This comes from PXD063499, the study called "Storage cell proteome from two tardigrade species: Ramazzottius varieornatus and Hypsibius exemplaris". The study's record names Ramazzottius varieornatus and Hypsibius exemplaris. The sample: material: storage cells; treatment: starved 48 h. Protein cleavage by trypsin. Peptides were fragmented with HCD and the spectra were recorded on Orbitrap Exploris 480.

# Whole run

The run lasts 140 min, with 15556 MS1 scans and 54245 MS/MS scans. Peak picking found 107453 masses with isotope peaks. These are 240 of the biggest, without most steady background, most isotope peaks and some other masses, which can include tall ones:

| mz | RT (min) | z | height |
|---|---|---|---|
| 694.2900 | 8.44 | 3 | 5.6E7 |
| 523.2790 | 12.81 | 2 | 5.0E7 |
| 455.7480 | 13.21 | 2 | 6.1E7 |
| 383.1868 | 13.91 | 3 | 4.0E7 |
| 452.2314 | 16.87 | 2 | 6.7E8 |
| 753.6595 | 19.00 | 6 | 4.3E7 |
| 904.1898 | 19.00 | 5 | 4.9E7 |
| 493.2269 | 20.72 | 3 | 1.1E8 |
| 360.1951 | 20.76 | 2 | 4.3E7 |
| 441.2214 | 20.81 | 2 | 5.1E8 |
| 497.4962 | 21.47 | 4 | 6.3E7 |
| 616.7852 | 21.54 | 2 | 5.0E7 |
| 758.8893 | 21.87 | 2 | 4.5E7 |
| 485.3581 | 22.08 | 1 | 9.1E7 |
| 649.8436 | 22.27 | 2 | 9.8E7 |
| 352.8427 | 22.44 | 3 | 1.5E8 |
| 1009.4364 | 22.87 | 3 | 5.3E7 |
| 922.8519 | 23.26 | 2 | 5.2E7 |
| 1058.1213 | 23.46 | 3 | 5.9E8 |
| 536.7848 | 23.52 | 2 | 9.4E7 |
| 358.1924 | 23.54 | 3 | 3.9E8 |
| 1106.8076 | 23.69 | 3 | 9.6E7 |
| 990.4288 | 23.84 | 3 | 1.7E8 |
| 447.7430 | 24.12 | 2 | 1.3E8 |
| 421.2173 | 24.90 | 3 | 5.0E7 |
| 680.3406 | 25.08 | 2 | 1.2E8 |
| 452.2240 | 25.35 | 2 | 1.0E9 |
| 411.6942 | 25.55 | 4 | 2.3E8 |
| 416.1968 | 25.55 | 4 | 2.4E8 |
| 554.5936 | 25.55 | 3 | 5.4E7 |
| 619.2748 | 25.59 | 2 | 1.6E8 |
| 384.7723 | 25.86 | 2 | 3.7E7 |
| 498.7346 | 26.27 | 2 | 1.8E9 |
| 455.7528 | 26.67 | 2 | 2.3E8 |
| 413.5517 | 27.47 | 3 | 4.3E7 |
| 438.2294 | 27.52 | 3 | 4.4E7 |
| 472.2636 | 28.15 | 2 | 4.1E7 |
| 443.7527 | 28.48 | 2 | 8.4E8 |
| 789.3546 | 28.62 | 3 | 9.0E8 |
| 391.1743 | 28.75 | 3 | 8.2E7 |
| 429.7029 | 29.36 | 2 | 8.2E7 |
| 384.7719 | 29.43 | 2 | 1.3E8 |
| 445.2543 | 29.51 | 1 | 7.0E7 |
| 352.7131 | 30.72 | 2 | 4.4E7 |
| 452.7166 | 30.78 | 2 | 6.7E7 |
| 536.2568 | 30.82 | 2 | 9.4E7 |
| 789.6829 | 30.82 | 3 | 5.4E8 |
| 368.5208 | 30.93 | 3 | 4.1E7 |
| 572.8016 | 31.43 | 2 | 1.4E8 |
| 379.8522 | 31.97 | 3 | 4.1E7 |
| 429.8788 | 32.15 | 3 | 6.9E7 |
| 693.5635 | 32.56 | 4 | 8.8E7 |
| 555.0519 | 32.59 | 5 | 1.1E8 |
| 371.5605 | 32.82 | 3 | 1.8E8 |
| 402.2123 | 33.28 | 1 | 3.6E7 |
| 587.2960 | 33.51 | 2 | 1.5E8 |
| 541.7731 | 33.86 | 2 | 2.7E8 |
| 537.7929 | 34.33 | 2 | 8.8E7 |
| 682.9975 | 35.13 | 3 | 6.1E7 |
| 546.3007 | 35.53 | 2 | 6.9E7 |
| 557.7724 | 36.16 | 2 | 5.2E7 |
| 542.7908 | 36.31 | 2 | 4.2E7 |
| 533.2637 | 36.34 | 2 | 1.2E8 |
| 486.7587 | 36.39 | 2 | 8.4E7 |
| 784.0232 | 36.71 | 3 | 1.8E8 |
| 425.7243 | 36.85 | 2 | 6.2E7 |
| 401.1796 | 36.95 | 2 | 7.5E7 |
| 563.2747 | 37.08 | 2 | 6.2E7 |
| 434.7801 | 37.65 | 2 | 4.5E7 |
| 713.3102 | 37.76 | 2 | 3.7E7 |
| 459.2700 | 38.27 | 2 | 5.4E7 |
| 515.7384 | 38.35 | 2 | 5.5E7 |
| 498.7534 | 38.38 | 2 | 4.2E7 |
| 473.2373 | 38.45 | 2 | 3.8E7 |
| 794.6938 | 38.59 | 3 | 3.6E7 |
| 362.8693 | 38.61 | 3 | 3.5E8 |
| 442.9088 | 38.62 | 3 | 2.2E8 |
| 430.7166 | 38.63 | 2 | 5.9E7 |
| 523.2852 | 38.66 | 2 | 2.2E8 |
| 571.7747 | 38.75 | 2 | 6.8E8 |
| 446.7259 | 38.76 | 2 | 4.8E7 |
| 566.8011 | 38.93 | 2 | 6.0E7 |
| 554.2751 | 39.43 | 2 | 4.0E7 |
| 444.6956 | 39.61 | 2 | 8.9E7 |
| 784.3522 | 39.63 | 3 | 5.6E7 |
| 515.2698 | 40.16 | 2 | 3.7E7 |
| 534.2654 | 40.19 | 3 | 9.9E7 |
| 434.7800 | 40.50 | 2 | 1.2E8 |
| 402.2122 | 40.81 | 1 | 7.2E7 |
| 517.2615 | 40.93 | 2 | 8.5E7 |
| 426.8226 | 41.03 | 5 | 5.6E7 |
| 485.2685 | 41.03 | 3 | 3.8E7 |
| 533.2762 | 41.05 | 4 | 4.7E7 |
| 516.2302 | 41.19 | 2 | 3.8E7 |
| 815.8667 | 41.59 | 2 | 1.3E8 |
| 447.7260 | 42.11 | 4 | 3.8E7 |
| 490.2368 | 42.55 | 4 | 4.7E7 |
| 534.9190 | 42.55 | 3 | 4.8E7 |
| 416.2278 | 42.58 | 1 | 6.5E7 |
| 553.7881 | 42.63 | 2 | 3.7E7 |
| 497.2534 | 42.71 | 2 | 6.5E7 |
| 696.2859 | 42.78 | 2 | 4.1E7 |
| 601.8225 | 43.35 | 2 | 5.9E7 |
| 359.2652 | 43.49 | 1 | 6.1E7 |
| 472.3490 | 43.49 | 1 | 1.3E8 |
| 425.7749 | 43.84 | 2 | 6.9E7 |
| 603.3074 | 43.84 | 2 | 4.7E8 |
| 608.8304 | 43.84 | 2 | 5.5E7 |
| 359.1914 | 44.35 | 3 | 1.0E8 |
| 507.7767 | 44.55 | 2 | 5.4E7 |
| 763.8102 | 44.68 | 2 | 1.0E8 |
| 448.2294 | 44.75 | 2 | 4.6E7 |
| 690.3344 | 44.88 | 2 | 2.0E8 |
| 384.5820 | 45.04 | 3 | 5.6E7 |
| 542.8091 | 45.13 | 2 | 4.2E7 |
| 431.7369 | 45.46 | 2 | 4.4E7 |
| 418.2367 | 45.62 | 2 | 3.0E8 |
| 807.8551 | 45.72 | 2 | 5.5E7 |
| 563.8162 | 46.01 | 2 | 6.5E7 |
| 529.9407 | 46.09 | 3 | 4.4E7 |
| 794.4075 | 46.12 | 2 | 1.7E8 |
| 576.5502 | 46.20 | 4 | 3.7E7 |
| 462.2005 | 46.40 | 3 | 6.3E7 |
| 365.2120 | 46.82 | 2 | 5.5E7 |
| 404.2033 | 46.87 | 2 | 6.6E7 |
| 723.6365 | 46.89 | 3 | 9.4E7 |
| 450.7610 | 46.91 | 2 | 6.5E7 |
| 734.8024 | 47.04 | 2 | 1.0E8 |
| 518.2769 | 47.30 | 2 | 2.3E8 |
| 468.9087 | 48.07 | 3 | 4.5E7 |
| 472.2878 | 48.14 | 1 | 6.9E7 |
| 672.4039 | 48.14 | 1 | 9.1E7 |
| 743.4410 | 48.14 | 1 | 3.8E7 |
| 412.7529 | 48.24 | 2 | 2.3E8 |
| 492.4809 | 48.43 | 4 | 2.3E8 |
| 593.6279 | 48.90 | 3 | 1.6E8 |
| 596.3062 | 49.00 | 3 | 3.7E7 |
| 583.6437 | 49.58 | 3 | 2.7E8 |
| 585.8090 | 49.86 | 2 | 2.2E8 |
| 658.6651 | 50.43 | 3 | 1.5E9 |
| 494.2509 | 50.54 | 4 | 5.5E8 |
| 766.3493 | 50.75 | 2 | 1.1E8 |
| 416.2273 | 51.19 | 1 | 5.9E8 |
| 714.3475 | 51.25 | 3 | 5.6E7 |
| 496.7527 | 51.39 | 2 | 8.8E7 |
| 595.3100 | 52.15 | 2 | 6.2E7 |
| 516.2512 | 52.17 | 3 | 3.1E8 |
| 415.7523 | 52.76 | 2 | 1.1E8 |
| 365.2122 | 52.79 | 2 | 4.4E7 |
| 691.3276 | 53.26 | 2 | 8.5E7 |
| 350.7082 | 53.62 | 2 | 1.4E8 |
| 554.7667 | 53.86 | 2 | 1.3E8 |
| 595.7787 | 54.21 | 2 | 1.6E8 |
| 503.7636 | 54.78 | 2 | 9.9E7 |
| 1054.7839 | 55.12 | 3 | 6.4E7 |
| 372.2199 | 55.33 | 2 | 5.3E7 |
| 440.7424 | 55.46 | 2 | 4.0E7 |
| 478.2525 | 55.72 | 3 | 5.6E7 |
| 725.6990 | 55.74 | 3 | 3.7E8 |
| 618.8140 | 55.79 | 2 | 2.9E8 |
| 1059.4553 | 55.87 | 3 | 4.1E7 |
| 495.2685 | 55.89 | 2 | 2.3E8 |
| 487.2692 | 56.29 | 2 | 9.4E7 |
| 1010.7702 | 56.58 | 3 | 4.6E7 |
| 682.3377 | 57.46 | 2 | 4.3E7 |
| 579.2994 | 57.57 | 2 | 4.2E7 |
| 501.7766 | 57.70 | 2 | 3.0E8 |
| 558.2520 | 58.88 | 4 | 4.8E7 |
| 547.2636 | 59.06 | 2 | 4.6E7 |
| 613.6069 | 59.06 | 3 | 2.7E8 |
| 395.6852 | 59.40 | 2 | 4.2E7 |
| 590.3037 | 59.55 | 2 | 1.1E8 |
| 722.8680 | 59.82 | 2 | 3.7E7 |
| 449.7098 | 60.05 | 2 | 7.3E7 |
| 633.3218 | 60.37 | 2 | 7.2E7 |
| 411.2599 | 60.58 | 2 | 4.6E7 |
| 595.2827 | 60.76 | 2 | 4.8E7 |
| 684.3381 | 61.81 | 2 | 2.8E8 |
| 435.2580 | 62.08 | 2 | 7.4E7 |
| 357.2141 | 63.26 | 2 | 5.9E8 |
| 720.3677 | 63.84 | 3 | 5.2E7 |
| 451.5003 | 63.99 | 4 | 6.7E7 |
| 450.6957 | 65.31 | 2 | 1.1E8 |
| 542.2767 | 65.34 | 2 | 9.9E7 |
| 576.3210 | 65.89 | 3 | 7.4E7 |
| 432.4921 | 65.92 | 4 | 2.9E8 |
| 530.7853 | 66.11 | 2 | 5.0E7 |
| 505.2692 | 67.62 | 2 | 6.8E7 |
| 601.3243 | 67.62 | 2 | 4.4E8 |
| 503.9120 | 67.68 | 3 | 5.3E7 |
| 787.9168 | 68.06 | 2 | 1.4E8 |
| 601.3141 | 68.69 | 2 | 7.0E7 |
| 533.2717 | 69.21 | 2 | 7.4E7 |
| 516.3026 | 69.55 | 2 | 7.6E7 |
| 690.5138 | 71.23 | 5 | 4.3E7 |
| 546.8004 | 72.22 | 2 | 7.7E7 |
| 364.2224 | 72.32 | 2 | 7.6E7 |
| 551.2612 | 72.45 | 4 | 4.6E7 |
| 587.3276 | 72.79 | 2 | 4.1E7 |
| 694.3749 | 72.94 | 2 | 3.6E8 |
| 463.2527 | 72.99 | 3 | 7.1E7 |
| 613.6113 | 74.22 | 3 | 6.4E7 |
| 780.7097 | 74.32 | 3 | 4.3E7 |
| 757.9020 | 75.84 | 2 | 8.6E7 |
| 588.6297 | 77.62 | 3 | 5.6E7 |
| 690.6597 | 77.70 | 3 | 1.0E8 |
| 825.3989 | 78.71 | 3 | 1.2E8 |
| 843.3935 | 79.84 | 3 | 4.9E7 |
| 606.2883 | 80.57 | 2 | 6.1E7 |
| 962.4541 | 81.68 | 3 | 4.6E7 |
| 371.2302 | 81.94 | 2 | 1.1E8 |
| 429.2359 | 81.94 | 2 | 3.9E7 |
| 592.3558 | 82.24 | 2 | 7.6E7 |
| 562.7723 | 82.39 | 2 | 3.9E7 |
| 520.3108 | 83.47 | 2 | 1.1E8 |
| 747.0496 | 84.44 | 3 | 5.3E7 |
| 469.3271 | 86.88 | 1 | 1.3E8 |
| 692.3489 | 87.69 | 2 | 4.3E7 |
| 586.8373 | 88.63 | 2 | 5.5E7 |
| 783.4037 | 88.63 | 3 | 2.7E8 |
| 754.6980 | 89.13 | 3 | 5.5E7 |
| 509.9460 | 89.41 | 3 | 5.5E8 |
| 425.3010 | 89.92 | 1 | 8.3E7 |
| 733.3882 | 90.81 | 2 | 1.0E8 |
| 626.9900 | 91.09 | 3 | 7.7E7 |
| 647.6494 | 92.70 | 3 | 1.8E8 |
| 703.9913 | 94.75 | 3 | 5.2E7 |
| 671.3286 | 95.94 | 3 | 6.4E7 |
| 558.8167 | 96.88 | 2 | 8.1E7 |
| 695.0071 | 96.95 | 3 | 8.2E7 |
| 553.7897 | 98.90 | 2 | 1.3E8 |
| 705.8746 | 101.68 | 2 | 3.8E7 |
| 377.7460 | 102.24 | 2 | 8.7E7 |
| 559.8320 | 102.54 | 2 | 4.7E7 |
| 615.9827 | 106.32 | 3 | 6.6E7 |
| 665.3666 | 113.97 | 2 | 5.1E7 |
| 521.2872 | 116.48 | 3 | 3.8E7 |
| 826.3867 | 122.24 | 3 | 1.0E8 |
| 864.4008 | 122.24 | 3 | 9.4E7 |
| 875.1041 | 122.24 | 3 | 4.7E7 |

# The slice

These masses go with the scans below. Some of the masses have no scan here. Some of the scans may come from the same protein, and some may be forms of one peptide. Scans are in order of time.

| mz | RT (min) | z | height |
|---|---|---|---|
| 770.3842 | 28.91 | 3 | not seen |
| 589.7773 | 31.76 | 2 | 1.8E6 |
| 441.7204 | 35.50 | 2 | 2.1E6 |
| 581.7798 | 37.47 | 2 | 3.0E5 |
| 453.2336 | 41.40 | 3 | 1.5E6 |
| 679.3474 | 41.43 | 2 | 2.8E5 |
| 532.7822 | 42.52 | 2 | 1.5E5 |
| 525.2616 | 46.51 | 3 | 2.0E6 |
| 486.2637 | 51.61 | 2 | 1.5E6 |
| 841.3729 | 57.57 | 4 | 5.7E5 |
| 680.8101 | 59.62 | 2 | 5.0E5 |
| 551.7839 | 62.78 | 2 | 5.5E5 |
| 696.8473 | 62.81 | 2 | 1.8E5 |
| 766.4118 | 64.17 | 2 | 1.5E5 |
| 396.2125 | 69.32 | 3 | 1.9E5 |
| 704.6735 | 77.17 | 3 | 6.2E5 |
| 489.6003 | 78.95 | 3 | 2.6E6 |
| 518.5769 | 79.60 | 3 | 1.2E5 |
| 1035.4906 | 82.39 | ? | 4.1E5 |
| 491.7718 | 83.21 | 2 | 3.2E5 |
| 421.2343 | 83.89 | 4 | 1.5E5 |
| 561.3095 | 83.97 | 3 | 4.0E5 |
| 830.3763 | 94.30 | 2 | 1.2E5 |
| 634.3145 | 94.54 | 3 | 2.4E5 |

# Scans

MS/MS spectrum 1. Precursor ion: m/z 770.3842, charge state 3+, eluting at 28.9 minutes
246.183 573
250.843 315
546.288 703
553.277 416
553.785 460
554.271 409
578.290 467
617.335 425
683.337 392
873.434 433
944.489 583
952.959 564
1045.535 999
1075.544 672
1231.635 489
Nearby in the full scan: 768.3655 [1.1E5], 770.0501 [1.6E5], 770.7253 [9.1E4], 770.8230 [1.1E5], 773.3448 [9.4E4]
Ranked matches:
1. SAPGGRPGAAAGQGQTAQQAGAGDVK as its M+1 isotope | 90%
Source protein: Polyadenylate-binding protein (RvY_14542-1, A0A1D1VTE2)
Ions assigned:
  246.183 y2
  546.288 y6
  578.290 y12-H2O 2+
  617.335 y7
  873.434 y9
  944.489 y10
  1045.535 y11
  1075.544 y24 2+

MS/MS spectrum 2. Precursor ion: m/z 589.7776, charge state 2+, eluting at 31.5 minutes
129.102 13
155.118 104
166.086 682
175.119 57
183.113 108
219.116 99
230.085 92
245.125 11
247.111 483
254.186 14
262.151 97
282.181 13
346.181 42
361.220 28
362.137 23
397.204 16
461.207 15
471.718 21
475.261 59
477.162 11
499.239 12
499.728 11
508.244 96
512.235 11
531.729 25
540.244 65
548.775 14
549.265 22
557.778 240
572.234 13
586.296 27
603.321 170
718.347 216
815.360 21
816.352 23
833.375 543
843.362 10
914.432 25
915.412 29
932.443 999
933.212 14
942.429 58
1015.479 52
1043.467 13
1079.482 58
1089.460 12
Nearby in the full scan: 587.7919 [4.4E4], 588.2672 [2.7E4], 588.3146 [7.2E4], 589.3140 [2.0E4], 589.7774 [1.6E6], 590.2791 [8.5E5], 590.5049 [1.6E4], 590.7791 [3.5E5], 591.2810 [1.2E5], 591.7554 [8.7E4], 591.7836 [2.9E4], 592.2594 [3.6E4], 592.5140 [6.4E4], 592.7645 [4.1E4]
Ranked matches:
1. VM(+15.99)VDDQNVSR | 99%
Source protein: Polyadenylate-binding protein (RvY_14542-1, A0A1D1VTE2)
Ions assigned:
  175.119 y1
  183.113 b2-CH4SO
  219.116 a2
  245.125 y2-NH3
  247.111 b2
  262.151 y2
  282.181 b3-CH4SO
  346.181 b3
  361.220 y3
  362.137 int. M(+15.99)VD
  461.207 b4
  475.261 y4
  477.162 int. M(+15.99)VDD
  508.244 y9-CH4SO 2+
  512.235 b5-CH4SO
  531.729 y9-NH3 2+
  540.244 y9 2+
  557.778 precursor-CH4SO 2+
  586.296 y5-NH3
  603.321 y5
  718.347 y6
  815.360 y7-H2O
  816.352 y7-NH3
  833.375 y7
  914.432 y8-H2O
  915.412 y8-NH3
  932.443 y8
  1015.479 y9-CH4SO
  1079.482 y9

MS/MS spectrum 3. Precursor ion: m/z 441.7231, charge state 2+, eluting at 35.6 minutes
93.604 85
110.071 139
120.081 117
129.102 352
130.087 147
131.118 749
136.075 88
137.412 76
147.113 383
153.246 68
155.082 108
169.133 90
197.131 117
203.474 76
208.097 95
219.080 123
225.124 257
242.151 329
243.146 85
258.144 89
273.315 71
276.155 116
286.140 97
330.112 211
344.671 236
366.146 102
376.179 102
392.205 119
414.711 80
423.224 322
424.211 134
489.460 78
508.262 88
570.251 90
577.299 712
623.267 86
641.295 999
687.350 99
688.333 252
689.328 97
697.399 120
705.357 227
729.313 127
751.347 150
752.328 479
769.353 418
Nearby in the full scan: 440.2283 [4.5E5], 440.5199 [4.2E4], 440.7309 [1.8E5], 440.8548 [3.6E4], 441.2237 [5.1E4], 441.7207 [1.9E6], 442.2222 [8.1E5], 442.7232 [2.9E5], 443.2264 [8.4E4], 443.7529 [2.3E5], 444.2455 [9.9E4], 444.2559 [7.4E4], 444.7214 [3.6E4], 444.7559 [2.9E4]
Ranked matches:
1. LQAM(+15.99)FEK | 98%
Source protein: Polyadenylate-binding protein (RvY_14542-1, A0A1D1VTE2)
Ions assigned:
  120.081 imm F
  129.102 y1-H2O
  130.087 y1-NH3
  147.113 y1
  219.080 int. AM(+15.99)
  225.124 b2-NH3
  242.151 b2
  258.144 y2-H2O
  276.155 y2
  366.146 int. AM(+15.99)F
  376.179 y6-H2O 2+
  423.224 y3
  577.299 y5-CH4SO
  641.295 y5
  705.357 y6-CH4SO
  751.347 y6-H2O
  752.328 y6-NH3
  769.353 y6

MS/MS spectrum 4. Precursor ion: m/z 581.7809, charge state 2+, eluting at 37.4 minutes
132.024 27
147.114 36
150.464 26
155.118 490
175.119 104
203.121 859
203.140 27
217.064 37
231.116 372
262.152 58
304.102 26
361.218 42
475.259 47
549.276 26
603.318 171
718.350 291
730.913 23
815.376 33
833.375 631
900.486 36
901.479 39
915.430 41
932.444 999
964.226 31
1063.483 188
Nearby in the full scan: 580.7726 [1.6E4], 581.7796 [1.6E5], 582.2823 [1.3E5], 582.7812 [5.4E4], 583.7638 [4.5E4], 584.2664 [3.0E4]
Relative to scan 2, the neutral mass is about 15.99 Da lighter. The peaks in common include scan 2's y1, y2, y3, y4, y5, y6, y7 and y8. Shifted by that mass: that scan's b2 to 231.116, y9 to 1063.483.
Ranked matches:
1. VMVDDQNVSR | 99%
Source protein: Polyadenylate-binding protein (RvY_14542-1, A0A1D1VTE2)
Ions assigned:
  175.119 y1
  203.121 a2
  231.116 b2
  262.152 y2
  361.218 y3
  475.259 y4
  603.318 y5
  718.350 y6
  833.375 y7
  932.444 y8
  1063.483 y9

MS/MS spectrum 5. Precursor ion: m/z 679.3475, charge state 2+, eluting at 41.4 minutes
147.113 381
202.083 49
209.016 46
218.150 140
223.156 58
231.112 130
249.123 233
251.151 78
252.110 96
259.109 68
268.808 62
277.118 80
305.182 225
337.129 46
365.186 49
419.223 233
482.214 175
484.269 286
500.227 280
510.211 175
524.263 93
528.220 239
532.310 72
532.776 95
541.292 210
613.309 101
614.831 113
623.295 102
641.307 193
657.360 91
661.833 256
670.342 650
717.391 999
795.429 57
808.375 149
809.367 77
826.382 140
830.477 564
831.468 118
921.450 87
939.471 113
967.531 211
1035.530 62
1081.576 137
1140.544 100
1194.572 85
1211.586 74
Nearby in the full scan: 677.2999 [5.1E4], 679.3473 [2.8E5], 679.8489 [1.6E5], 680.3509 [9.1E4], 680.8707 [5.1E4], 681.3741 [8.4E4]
Ranked matches:
1. EFNHLGQINSAK | 99%
Source protein: Polyadenylate-binding protein (RvY_14542-1, A0A1D1VTE2)
Ions assigned:
  147.113 y1
  202.083 int. NS
  218.150 y2
  223.156 int. HL-CO
  249.123 a2
  251.151 int. HL
  252.110 int. NH
  259.109 b2-H2O
  277.118 b2
  305.182 y3
  419.223 y4
  484.269 y9 2+
  500.227 a4
  510.211 b4-H2O
  528.220 b4
  532.310 y5
  532.776 y10-NH3 2+
  541.292 y10 2+
  613.309 a5
  614.831 y11 2+
  623.295 b5-H2O
  641.307 b5
  670.342 precursor-H2O 2+
  717.391 y7
  808.375 b7-H2O
  809.367 b7-NH3
  826.382 b7
  830.477 y8
  921.450 b8-H2O
  939.471 b8
  967.531 y9
  1081.576 y10
  1140.544 b10
  1211.586 b11

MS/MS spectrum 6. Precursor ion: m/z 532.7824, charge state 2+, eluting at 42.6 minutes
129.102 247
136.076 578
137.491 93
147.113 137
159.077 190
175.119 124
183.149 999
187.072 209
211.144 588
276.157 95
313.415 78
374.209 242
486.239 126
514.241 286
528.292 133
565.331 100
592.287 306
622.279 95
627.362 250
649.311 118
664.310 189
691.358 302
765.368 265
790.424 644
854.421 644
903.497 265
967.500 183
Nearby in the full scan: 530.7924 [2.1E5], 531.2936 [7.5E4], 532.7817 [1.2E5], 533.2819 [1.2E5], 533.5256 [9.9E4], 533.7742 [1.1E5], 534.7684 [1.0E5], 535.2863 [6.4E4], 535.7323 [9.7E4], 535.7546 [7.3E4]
Ranked matches:
1. PLYVAM(+15.99)AQR | 99%
Source protein: Polyadenylate-binding protein (RvY_14542-1, A0A1D1VTE2)
Ions assigned:
  136.076 imm Y
  175.119 y1
  183.149 a2
  211.144 b2
  374.209 b3
  528.292 y5-CH4SO
  592.287 y5
  627.362 y6-CH4SO
  691.358 b6
  790.424 y7-CH4SO
  854.421 y7
  967.500 y8

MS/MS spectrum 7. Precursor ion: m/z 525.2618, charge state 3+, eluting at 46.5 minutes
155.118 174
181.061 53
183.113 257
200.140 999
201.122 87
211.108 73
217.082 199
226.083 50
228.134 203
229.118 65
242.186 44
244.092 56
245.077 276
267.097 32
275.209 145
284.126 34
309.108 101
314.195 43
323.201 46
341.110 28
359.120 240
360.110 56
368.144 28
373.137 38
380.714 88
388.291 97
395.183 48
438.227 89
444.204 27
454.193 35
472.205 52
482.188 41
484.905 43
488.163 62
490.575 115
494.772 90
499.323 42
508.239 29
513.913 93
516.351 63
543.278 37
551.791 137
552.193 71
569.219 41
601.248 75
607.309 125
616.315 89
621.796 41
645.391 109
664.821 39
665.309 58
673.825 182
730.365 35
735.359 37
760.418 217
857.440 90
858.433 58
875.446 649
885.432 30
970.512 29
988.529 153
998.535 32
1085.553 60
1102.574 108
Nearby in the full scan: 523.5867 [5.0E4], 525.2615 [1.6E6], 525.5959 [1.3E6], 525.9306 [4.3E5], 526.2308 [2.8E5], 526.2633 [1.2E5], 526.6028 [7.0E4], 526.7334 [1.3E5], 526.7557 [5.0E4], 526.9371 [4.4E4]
Ranked matches:
1. NLDENIDDEQLKK | 99%
Source protein: Polyadenylate-binding protein (RvY_14542-1, A0A1D1VTE2)
Ions assigned:
  200.140 a2
  201.122 int. LD-CO
  211.108 b2-NH3
  217.082 int. DE-CO
  226.083 int. EN-H2O
  228.134 b2
  229.118 int. LD
  242.186 int. LK
  244.092 int. EN
  245.077 int. DE
  275.209 y2
  314.195 y5-H2O 2+
  323.201 y5 2+
  341.110 int. DEN-H2O
  359.120 int. DEN
  373.137 int. DEQ
  380.714 y6 2+
  388.291 y3
  438.227 y7 2+
  454.193 b4-H2O
  472.205 b4
  488.163 int. DDEQ
  494.772 y8 2+
  499.323 y4-NH3
  516.351 y4
  543.278 y9-NH3 2+
  551.791 y9 2+
  569.219 b5-NH3
  607.309 y10-H2O 2+
  616.315 y10 2+
  645.391 y5
  664.821 y11-H2O 2+
  665.309 y11-NH3 2+
  673.825 y11 2+
  730.365 y12 2+
  760.418 y6
  857.440 y7-H2O
  875.446 y7
  970.512 y8-H2O
  988.529 y8
  1085.553 y9-NH3
  1102.574 y9

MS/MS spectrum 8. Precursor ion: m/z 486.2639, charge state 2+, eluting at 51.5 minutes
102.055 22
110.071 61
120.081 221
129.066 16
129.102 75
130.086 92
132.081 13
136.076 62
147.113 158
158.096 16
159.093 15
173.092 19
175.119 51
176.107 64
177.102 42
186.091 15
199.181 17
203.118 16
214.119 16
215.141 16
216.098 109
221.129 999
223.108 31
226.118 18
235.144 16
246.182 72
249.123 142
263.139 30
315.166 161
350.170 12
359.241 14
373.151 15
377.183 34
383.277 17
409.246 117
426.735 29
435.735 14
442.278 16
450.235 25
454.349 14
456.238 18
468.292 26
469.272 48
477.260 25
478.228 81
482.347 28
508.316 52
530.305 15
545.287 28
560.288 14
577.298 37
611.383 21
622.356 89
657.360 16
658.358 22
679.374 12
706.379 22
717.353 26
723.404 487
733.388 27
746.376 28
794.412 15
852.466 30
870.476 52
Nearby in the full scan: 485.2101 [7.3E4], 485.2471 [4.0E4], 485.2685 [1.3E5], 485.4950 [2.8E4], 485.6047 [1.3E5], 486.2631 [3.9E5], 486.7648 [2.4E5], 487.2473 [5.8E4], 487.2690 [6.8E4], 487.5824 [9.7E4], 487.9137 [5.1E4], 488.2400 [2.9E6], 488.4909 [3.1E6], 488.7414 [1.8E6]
Ranked matches:
1. TFTNVYVK | 99%
Source protein: Polyadenylate-binding protein (RvY_14542-1, A0A1D1VTE2)
Ions assigned:
  120.081 imm F
  129.102 y1-H2O
  130.086 y1-NH3
  136.076 imm Y
  147.113 y1
  214.119 int. NV
  216.098 int. TN
  221.129 a2
  235.144 int. VY-CO
  246.182 y2
  249.123 b2
  263.139 int. VY
  315.166 int. TNV
  350.170 b3
  377.183 int. NVY
  409.246 y3
  426.735 y7-H2O 2+
  435.735 y7 2+
  477.260 precursor-H2O 2+
  478.228 int. TNVY
  508.316 y4
  622.356 y5
  706.379 y6-NH3
  723.404 y6
  852.466 y7-H2O
  870.476 y7

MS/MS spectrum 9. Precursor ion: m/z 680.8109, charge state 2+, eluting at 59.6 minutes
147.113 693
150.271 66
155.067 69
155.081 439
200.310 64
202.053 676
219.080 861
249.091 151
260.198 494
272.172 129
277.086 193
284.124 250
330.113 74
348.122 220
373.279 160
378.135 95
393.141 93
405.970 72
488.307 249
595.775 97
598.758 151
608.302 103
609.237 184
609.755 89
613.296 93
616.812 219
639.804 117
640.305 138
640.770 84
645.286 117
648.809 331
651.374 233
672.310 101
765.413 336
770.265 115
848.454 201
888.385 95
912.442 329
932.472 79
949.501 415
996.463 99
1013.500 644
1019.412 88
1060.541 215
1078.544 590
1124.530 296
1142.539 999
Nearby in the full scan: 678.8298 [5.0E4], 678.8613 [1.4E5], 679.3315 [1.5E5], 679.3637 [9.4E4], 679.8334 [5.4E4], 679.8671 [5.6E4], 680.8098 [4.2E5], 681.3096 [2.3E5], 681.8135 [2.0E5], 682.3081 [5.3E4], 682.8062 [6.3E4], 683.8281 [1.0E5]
Ranked matches:
1. AM(+15.99)ETM(+15.99)NYDILK | 99%
Source protein: Polyadenylate-binding protein (RvY_14542-1, A0A1D1VTE2)
Ions assigned:
  147.113 y1
  155.081 b2-CH4SO
  219.080 b2
  249.091 int. TM(+15.99)
  260.198 y2
  277.086 int. M(+15.99)E
  284.124 b3-CH4SO
  330.113 b3-H2O
  348.122 b3
  373.279 y3
  378.135 int. M(+15.99)ET
  393.141 int. NYD
  488.307 y4
  613.296 y10-CH4SO 2+
  645.286 y10 2+
  648.809 precursor-CH4SO 2+
  651.374 y5
  765.413 y6
  848.454 y7-CH4SO
  912.442 y7
  949.501 y8-CH4SO
  996.463 y8-NH3
  1013.500 y8
  1078.544 y9-CH4SO
  1124.530 y9-H2O
  1142.539 y9

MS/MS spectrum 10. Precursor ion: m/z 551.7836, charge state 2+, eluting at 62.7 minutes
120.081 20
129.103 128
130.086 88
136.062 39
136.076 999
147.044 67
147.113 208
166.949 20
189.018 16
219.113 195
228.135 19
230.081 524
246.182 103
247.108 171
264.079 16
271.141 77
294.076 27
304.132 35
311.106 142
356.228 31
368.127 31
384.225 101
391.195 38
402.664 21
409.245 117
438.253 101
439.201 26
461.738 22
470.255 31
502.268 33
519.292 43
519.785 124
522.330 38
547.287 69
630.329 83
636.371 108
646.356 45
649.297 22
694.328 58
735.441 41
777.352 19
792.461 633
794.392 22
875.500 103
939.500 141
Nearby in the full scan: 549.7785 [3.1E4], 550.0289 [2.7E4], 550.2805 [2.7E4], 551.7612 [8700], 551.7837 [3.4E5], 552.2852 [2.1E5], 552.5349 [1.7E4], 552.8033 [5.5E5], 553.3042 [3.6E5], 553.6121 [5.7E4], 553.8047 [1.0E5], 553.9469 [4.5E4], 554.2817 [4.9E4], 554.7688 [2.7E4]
Ranked matches:
1. YM(+15.99)GVNLYVK | 99%
Source protein: Polyadenylate-binding protein (RvY_14542-1, A0A1D1VTE2)
Ions assigned:
  129.103 y1-H2O
  130.086 y1-NH3
  136.076 imm Y
  147.113 y1
  228.135 int. NL
  246.182 y2
  247.108 b2-CH4SO
  271.141 int. GVN
  304.132 b3-CH4SO
  311.106 b2
  368.127 b3
  384.225 int. GVNL
  391.195 int. NLY
  409.245 y3
  438.253 y8-CH4SO 2+
  461.738 y8-NH3 2+
  470.255 y8 2+
  519.785 precursor-CH4SO 2+
  522.330 y4
  630.329 b6-CH4SO
  636.371 y5
  694.328 b6
  735.441 y6
  792.461 y7
  875.500 y8-CH4SO
  939.500 y8

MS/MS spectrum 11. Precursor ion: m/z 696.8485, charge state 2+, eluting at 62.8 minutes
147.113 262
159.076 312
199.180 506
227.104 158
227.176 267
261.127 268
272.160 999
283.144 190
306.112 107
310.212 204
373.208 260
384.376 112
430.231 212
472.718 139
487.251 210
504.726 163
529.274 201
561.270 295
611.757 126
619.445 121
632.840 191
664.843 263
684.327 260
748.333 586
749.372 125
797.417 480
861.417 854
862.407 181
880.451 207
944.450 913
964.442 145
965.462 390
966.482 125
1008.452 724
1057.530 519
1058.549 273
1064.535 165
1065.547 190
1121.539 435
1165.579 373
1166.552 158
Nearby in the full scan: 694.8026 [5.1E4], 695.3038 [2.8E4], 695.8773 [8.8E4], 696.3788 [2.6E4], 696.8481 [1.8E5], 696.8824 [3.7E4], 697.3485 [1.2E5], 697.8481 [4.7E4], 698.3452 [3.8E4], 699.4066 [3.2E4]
Ranked matches:
1. TGILM(+15.99)LNM(+15.99)GGPEK | 99%
Source protein: Ferrochelatase (RvY_08664-1, A0A1D1VC79)
Ions assigned:
  147.113 y1
  159.076 b2
  199.180 int. IL-CO
  227.104 int. PE
  227.176 int. IL
  261.127 int. LM(+15.99)
  272.160 b3
  373.208 y3
  430.231 y4
  487.251 y5
  504.726 y9 2+
  529.274 y10-CH4SO 2+
  561.270 y10 2+
  748.333 y7
  797.417 y8-CH4SO
  861.417 y8
  944.450 y9-CH4SO
  1008.452 y9
  1057.530 y10-CH4SO
  1121.539 y10

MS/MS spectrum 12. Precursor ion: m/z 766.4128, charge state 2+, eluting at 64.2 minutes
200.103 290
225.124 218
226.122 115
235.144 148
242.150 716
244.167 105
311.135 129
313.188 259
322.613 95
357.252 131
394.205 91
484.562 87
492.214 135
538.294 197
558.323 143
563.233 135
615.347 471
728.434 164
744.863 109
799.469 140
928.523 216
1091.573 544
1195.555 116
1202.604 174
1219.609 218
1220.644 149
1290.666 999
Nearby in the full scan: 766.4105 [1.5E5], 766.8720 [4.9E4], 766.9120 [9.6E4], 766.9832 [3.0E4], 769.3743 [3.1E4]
Ranked matches:
1. IQAQYEAIGGGSPIK | 99%
Source protein: Ferrochelatase (RvY_08664-1, A0A1D1VC79)
Ions assigned:
  200.103 int. QA
  225.124 b2-NH3
  242.150 b2
  313.188 b3
  357.252 y3
  558.323 y6
  615.347 y7
  728.434 y8
  799.469 y9
  928.523 y10
  1091.573 y11
  1202.604 y12-NH3
  1219.609 y12
  1290.666 y13

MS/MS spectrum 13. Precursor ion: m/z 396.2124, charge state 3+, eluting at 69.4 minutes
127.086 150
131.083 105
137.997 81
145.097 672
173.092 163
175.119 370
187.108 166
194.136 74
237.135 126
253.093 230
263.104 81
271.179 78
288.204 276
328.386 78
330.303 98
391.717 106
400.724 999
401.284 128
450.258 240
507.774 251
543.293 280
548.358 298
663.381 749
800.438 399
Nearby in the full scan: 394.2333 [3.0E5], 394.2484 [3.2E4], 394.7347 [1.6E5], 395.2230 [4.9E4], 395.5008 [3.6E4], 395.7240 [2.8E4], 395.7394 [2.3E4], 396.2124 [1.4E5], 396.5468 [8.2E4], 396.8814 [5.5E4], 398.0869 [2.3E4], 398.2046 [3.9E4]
Ranked matches:
1. TADVHDFLLR | 99%
Source protein: Ferrochelatase (RvY_08664-1, A0A1D1VC79)
Ions assigned:
  145.097 a2
  173.092 b2
  175.119 y1
  237.135 int. VH
  253.093 int. HD
  263.104 int. DF
  271.179 y2-NH3
  288.204 y2
  391.717 y6-H2O 2+
  400.724 y6 2+
  401.284 y3
  450.258 y7 2+
  507.774 y8 2+
  543.293 y9 2+
  548.358 y4
  663.381 y5
  800.438 y6

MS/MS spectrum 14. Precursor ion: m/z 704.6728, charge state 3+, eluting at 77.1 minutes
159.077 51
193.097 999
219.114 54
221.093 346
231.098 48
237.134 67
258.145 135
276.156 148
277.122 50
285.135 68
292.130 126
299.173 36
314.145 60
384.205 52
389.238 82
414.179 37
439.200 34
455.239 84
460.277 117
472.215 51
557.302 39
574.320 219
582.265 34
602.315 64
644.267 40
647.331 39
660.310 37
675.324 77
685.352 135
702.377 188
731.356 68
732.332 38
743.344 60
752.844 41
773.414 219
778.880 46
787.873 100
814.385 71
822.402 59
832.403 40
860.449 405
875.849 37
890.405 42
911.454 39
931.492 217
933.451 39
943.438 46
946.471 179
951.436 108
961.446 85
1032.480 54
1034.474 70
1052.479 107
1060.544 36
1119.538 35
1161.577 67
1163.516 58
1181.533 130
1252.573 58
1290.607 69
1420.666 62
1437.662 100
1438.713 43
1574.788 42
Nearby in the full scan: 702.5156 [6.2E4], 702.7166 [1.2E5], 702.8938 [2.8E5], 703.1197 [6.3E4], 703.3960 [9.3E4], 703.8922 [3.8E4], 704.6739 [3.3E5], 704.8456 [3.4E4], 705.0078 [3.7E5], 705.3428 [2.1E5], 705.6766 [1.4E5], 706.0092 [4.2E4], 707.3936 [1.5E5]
Ranked matches:
1. GYAFVHFETEASAQNAIEK | 99%
Source protein: Polyadenylate-binding protein (RvY_14542-1, A0A1D1VTE2)
Ions assigned:
  159.077 int. AS
  193.097 a2
  219.114 int. AF
  221.093 b2
  231.098 int. ET
  237.134 int. VH
  258.145 y2-H2O
  276.156 y2
  285.135 int. HF
  292.130 b3
  299.173 int. NAI
  314.145 int. AQN
  384.205 int. FVH
  389.238 y3
  414.179 int. HFE
  439.200 b4
  455.239 int. AFVH
  460.277 y4
  557.302 y5-NH3
  574.320 y5
  582.265 b10-H2O 2+
  647.331 a6
  675.324 b6
  685.352 y6-NH3
  702.377 y6
  773.414 y7
  778.880 y14-H2O 2+
  787.873 y14 2+
  822.402 b7
  860.449 y8
  931.492 y9
  946.471 y17 2+
  951.436 b8
  1034.474 b9-H2O
  1052.479 b9
  1060.544 y10
  1161.577 y11
  1163.516 b10-H2O
  1181.533 b10
  1252.573 b11
  1290.607 y12
  1420.666 y13-NH3
  1437.662 y13

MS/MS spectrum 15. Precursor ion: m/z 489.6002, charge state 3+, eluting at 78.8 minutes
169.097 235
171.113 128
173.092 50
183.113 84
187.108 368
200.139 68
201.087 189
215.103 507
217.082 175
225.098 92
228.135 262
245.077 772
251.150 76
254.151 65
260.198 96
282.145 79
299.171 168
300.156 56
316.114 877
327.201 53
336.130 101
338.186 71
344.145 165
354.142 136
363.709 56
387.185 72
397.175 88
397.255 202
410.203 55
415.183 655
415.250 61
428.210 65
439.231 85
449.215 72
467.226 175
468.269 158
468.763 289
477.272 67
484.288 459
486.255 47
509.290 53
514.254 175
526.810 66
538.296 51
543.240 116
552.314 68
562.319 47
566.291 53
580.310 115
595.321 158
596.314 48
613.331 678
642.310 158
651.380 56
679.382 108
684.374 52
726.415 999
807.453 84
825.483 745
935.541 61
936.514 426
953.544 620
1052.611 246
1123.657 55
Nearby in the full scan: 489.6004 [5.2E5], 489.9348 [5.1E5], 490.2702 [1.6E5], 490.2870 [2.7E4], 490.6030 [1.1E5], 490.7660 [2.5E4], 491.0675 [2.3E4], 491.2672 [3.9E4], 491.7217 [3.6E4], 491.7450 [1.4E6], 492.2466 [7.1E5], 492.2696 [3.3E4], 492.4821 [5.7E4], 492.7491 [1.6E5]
Ranked matches:
1. VDEAVQVLESHLK | 99%
Source protein: Polyadenylate-binding protein (RvY_14542-1, A0A1D1VTE2)
Ions assigned:
  171.113 int. AV
  173.092 int. EA-CO
  187.108 a2
  200.139 int. VQ-CO
  201.087 int. EA
  215.103 b2
  217.082 int. ES
  225.098 int. SH
  228.135 int. VQ
  245.077 int. DE
  251.150 int. HL
  260.198 y2
  282.145 int. EAV-H2O
  299.171 int. AVQ
  300.156 int. EAV
  316.114 int. DEA
  327.201 int. VQV
  336.130 int. ESH-H2O
  344.145 b3
  354.142 int. ESH
  363.709 y6 2+
  387.185 a4
  397.175 b4-H2O
  397.255 y3
  415.183 b4
  467.226 int. LESH
  468.269 y8-H2O 2+
  468.763 y8-NH3 2+
  477.272 y8 2+
  484.288 y4
  486.255 a5
  514.254 b5
  526.810 y9 2+
  595.321 y5-H2O
  613.331 y5
  642.310 b6
  726.415 y6
  825.483 y7
  935.541 y8-H2O
  936.514 y8-NH3
  953.544 y8
  1052.611 y9
  1123.657 y10

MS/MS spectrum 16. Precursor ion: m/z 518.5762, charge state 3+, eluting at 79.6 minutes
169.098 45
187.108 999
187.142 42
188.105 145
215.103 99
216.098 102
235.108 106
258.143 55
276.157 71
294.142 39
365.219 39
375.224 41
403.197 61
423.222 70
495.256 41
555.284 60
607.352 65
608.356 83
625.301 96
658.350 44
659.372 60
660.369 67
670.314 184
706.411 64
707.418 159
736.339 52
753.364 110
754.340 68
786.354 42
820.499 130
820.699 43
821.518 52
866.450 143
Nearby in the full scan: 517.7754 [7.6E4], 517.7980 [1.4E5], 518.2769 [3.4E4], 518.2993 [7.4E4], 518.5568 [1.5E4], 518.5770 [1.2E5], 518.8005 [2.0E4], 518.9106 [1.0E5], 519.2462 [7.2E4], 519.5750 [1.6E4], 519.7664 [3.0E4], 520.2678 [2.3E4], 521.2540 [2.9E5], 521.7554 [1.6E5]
Ranked matches:
1. DVDDDKLQAMFEK | 95%
Source protein: Polyadenylate-binding protein (RvY_14542-1, A0A1D1VTE2)
Ions assigned:
  187.108 a2
  215.103 b2
  258.143 y2-H2O
  276.157 y2
  423.222 y3
  555.284 y9 2+
  625.301 y5
  670.314 y11 2+
  736.339 y6-NH3
  753.364 y6
  866.450 y7

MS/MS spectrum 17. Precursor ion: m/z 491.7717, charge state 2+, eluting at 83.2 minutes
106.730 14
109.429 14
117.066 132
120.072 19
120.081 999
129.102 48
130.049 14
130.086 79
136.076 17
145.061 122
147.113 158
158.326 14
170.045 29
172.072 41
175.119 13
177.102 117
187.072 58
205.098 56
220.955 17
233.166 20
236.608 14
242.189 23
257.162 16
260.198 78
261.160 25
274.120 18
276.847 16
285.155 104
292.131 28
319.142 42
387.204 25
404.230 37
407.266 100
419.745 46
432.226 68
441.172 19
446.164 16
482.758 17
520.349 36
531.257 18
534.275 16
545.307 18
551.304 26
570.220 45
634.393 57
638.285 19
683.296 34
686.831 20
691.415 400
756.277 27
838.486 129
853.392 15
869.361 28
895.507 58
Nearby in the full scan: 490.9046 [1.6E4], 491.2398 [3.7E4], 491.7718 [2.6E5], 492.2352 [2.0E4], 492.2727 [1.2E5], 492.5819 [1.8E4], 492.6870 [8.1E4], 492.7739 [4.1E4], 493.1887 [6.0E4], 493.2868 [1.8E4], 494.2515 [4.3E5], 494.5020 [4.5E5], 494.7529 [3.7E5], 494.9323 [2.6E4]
Ranked matches:
1. SGFGNIFIK | 99%
Source protein: Polyadenylate-binding protein (RvY_14542-1, A0A1D1VTE2)
Ions assigned:
  117.066 a2
  120.081 imm F
  129.102 y1-H2O
  130.086 y1-NH3
  145.061 b2
  147.113 y1
  172.072 int. GN
  177.102 int. GF-CO
  205.098 int. GF
  233.166 int. IF-CO
  242.189 y2-H2O
  260.198 y2
  261.160 int. IF
  274.120 b3-H2O
  285.155 int. GNI
  292.131 b3
  319.142 int. FGN
  407.266 y3
  419.745 y7 2+
  432.226 int. FGNI
  446.164 b5-NH3
  520.349 y4
  634.393 y5
  691.415 y6
  838.486 y7
  895.507 y8

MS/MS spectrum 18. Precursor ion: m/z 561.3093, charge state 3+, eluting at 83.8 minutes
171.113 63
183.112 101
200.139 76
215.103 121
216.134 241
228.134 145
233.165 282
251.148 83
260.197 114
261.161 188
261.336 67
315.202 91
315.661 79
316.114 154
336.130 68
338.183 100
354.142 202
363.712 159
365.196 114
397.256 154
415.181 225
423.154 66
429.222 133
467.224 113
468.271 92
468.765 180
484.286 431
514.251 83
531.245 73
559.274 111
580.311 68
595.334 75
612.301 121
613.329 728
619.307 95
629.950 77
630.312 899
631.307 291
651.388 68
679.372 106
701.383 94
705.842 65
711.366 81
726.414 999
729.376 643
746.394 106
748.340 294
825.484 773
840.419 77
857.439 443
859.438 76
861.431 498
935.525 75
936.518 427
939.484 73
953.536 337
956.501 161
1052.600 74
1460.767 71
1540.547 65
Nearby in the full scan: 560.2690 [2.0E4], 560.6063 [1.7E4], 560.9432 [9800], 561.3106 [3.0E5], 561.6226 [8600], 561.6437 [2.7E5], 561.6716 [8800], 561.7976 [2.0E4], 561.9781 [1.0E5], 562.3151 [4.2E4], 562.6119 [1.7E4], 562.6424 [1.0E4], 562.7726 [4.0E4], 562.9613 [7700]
Relative to scan 15, the neutral mass is about 215.13 Da heavier. The peaks in common include that scan's y3, y4, y5, y6, y6 2+, y7, y8 and y9. Shifted by that mass: scan 15's b3 to 559.274 (b5 here), b4 to 630.312 (b6 here), b5 to 729.376 (b7 here), b6 to 857.439 (b8 here).
Ranked matches:
1. SKVDEAVQVLESHLK | 99%
Source protein: Polyadenylate-binding protein (RvY_14542-1, A0A1D1VTE2)
Ions assigned:
  171.113 int. AV
  200.139 int. VQ-CO
  215.103 int. VD
  216.134 b2
  228.134 int. VQ
  251.148 int. HL
  260.197 y2
  315.202 b3
  315.661 b6 2+
  316.114 int. DEA
  336.130 int. ESH-H2O
  338.183 int. SHL
  354.142 int. ESH
  363.712 y6 2+
  365.196 b7 2+
  397.256 y3
  415.181 int. VDEA
  429.222 b8 2+
  467.224 int. LESH
  468.271 y8-H2O 2+
  468.765 y8-NH3 2+
  484.286 y4
  559.274 b5
  612.301 b6-H2O
  613.329 y5
  630.312 b6
  701.383 a7
  711.366 b7-H2O
  726.414 y6
  729.376 b7
  825.484 y7
  840.419 b8-NH3
  857.439 b8
  935.525 y8-H2O
  936.518 y8-NH3
  939.484 b9-NH3
  953.536 y8
  956.501 b9
  1052.600 y9

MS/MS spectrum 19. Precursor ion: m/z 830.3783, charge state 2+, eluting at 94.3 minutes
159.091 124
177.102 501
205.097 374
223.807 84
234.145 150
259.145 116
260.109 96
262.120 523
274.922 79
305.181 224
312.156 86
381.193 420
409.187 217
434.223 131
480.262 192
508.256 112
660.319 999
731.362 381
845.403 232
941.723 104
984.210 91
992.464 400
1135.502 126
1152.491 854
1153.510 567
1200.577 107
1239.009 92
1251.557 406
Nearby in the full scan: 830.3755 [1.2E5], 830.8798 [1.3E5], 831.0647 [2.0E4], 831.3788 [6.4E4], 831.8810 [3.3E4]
Ranked matches:
1. GFGFVC(+57.02)FNAPEEASK | 99%
Source protein: Polyadenylate-binding protein (RvY_14542-1, A0A1D1VTE2)
Ions assigned:
  177.102 a2
  205.097 b2
  234.145 y2
  260.109 int. VC(+57.02)
  262.120 b3
  305.181 y3
  381.193 a4
  409.187 b4
  434.223 y4
  480.262 a5
  508.256 b5
  660.319 y6
  731.362 y7
  845.403 y8
  992.464 y9
  1152.491 y10
  1251.557 y11

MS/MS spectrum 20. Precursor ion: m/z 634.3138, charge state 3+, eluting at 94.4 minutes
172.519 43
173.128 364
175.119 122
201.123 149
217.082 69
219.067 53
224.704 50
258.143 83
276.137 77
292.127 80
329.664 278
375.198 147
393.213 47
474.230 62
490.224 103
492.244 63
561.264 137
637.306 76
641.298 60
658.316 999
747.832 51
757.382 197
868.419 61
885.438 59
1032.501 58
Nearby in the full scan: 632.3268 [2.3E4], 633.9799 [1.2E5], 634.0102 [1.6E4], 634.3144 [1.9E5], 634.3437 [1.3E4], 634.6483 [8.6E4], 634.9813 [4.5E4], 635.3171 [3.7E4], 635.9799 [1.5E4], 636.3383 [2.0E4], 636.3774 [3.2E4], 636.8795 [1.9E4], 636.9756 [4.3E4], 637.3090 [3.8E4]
Ranked matches:
1. SLGYAYVNFQVPADAER as its M+1 isotope | 99%
Source protein: Polyadenylate-binding protein (RvY_14542-1, A0A1D1VTE2)
Ions assigned:
  173.128 a2
  175.119 y1
  201.123 b2
  258.143 b3
  292.127 int. GYA
  329.664 y6 2+
  375.198 y3
  474.230 b5-H2O
  490.224 y4
  492.244 b5
  561.264 y5
  658.316 y6
  757.382 y7
  868.419 b8
  885.438 y8
  1032.501 y9

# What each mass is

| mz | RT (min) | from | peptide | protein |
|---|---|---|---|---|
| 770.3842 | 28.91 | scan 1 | SAPGGRPGAAAGQGQTAQQAGAGDVK as its M+1 isotope | Polyadenylate-binding protein (A0A1D1VTE2) |
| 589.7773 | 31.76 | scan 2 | VM(+15.99)VDDQNVSR | Polyadenylate-binding protein (A0A1D1VTE2) |
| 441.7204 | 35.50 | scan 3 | LQAM(+15.99)FEK | Polyadenylate-binding protein (A0A1D1VTE2) |
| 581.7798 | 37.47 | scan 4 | VMVDDQNVSR | Polyadenylate-binding protein (A0A1D1VTE2) |
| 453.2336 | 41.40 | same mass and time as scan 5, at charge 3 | EFNHLGQINSAK | Polyadenylate-binding protein (A0A1D1VTE2) |
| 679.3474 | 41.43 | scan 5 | EFNHLGQINSAK | Polyadenylate-binding protein (A0A1D1VTE2) |
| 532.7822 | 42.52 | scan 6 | PLYVAM(+15.99)AQR | Polyadenylate-binding protein (A0A1D1VTE2) |
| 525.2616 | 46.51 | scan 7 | NLDENIDDEQLKK | Polyadenylate-binding protein (A0A1D1VTE2) |
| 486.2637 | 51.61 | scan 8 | TFTNVYVK | Polyadenylate-binding protein (A0A1D1VTE2) |
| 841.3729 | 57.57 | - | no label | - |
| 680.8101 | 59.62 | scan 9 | AM(+15.99)ETM(+15.99)NYDILK | Polyadenylate-binding protein (A0A1D1VTE2) |
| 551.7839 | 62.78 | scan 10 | YM(+15.99)GVNLYVK | Polyadenylate-binding protein (A0A1D1VTE2) |
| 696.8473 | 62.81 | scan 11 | TGILM(+15.99)LNM(+15.99)GGPEK | Ferrochelatase (A0A1D1VC79) |
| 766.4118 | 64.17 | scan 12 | IQAQYEAIGGGSPIK | Ferrochelatase (A0A1D1VC79) |
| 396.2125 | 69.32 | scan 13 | TADVHDFLLR | Ferrochelatase (A0A1D1VC79) |
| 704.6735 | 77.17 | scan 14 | GYAFVHFETEASAQNAIEK | Polyadenylate-binding protein (A0A1D1VTE2) |
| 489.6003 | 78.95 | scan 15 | VDEAVQVLESHLK | Polyadenylate-binding protein (A0A1D1VTE2) |
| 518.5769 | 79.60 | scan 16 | DVDDDKLQAMFEK | Polyadenylate-binding protein (A0A1D1VTE2) |
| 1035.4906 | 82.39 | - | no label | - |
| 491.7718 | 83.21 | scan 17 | SGFGNIFIK | Polyadenylate-binding protein (A0A1D1VTE2) |
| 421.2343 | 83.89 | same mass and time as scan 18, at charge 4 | SKVDEAVQVLESHLK | Polyadenylate-binding protein (A0A1D1VTE2) |
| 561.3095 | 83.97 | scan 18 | SKVDEAVQVLESHLK | Polyadenylate-binding protein (A0A1D1VTE2) |
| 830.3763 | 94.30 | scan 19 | GFGFVC(+57.02)FNAPEEASK | Polyadenylate-binding protein (A0A1D1VTE2) |
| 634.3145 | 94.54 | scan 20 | SLGYAYVNFQVPADAER as its M+1 isotope | Polyadenylate-binding protein (A0A1D1VTE2) |

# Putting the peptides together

- Scans 1, 2, 3, 4, 5, 6, 7, 8, 9, 10, 14, 15, 16, 17, 18, 19 and 20: 16 peptides of Polyadenylate-binding protein (RvY_14542-1, A0A1D1VTE2). These scans cover residues 51-78, 96-104, 140-158, 189-196, 201-213, 222-231, 293-326, 336-350, 364-372 and 648-688 of its 692 residues.
- Scans 11, 12 and 13: 3 peptides of Ferrochelatase (RvY_08664-1, A0A1D1VC79). These scans cover residues 35-57 and 85-99 of its 389 residues.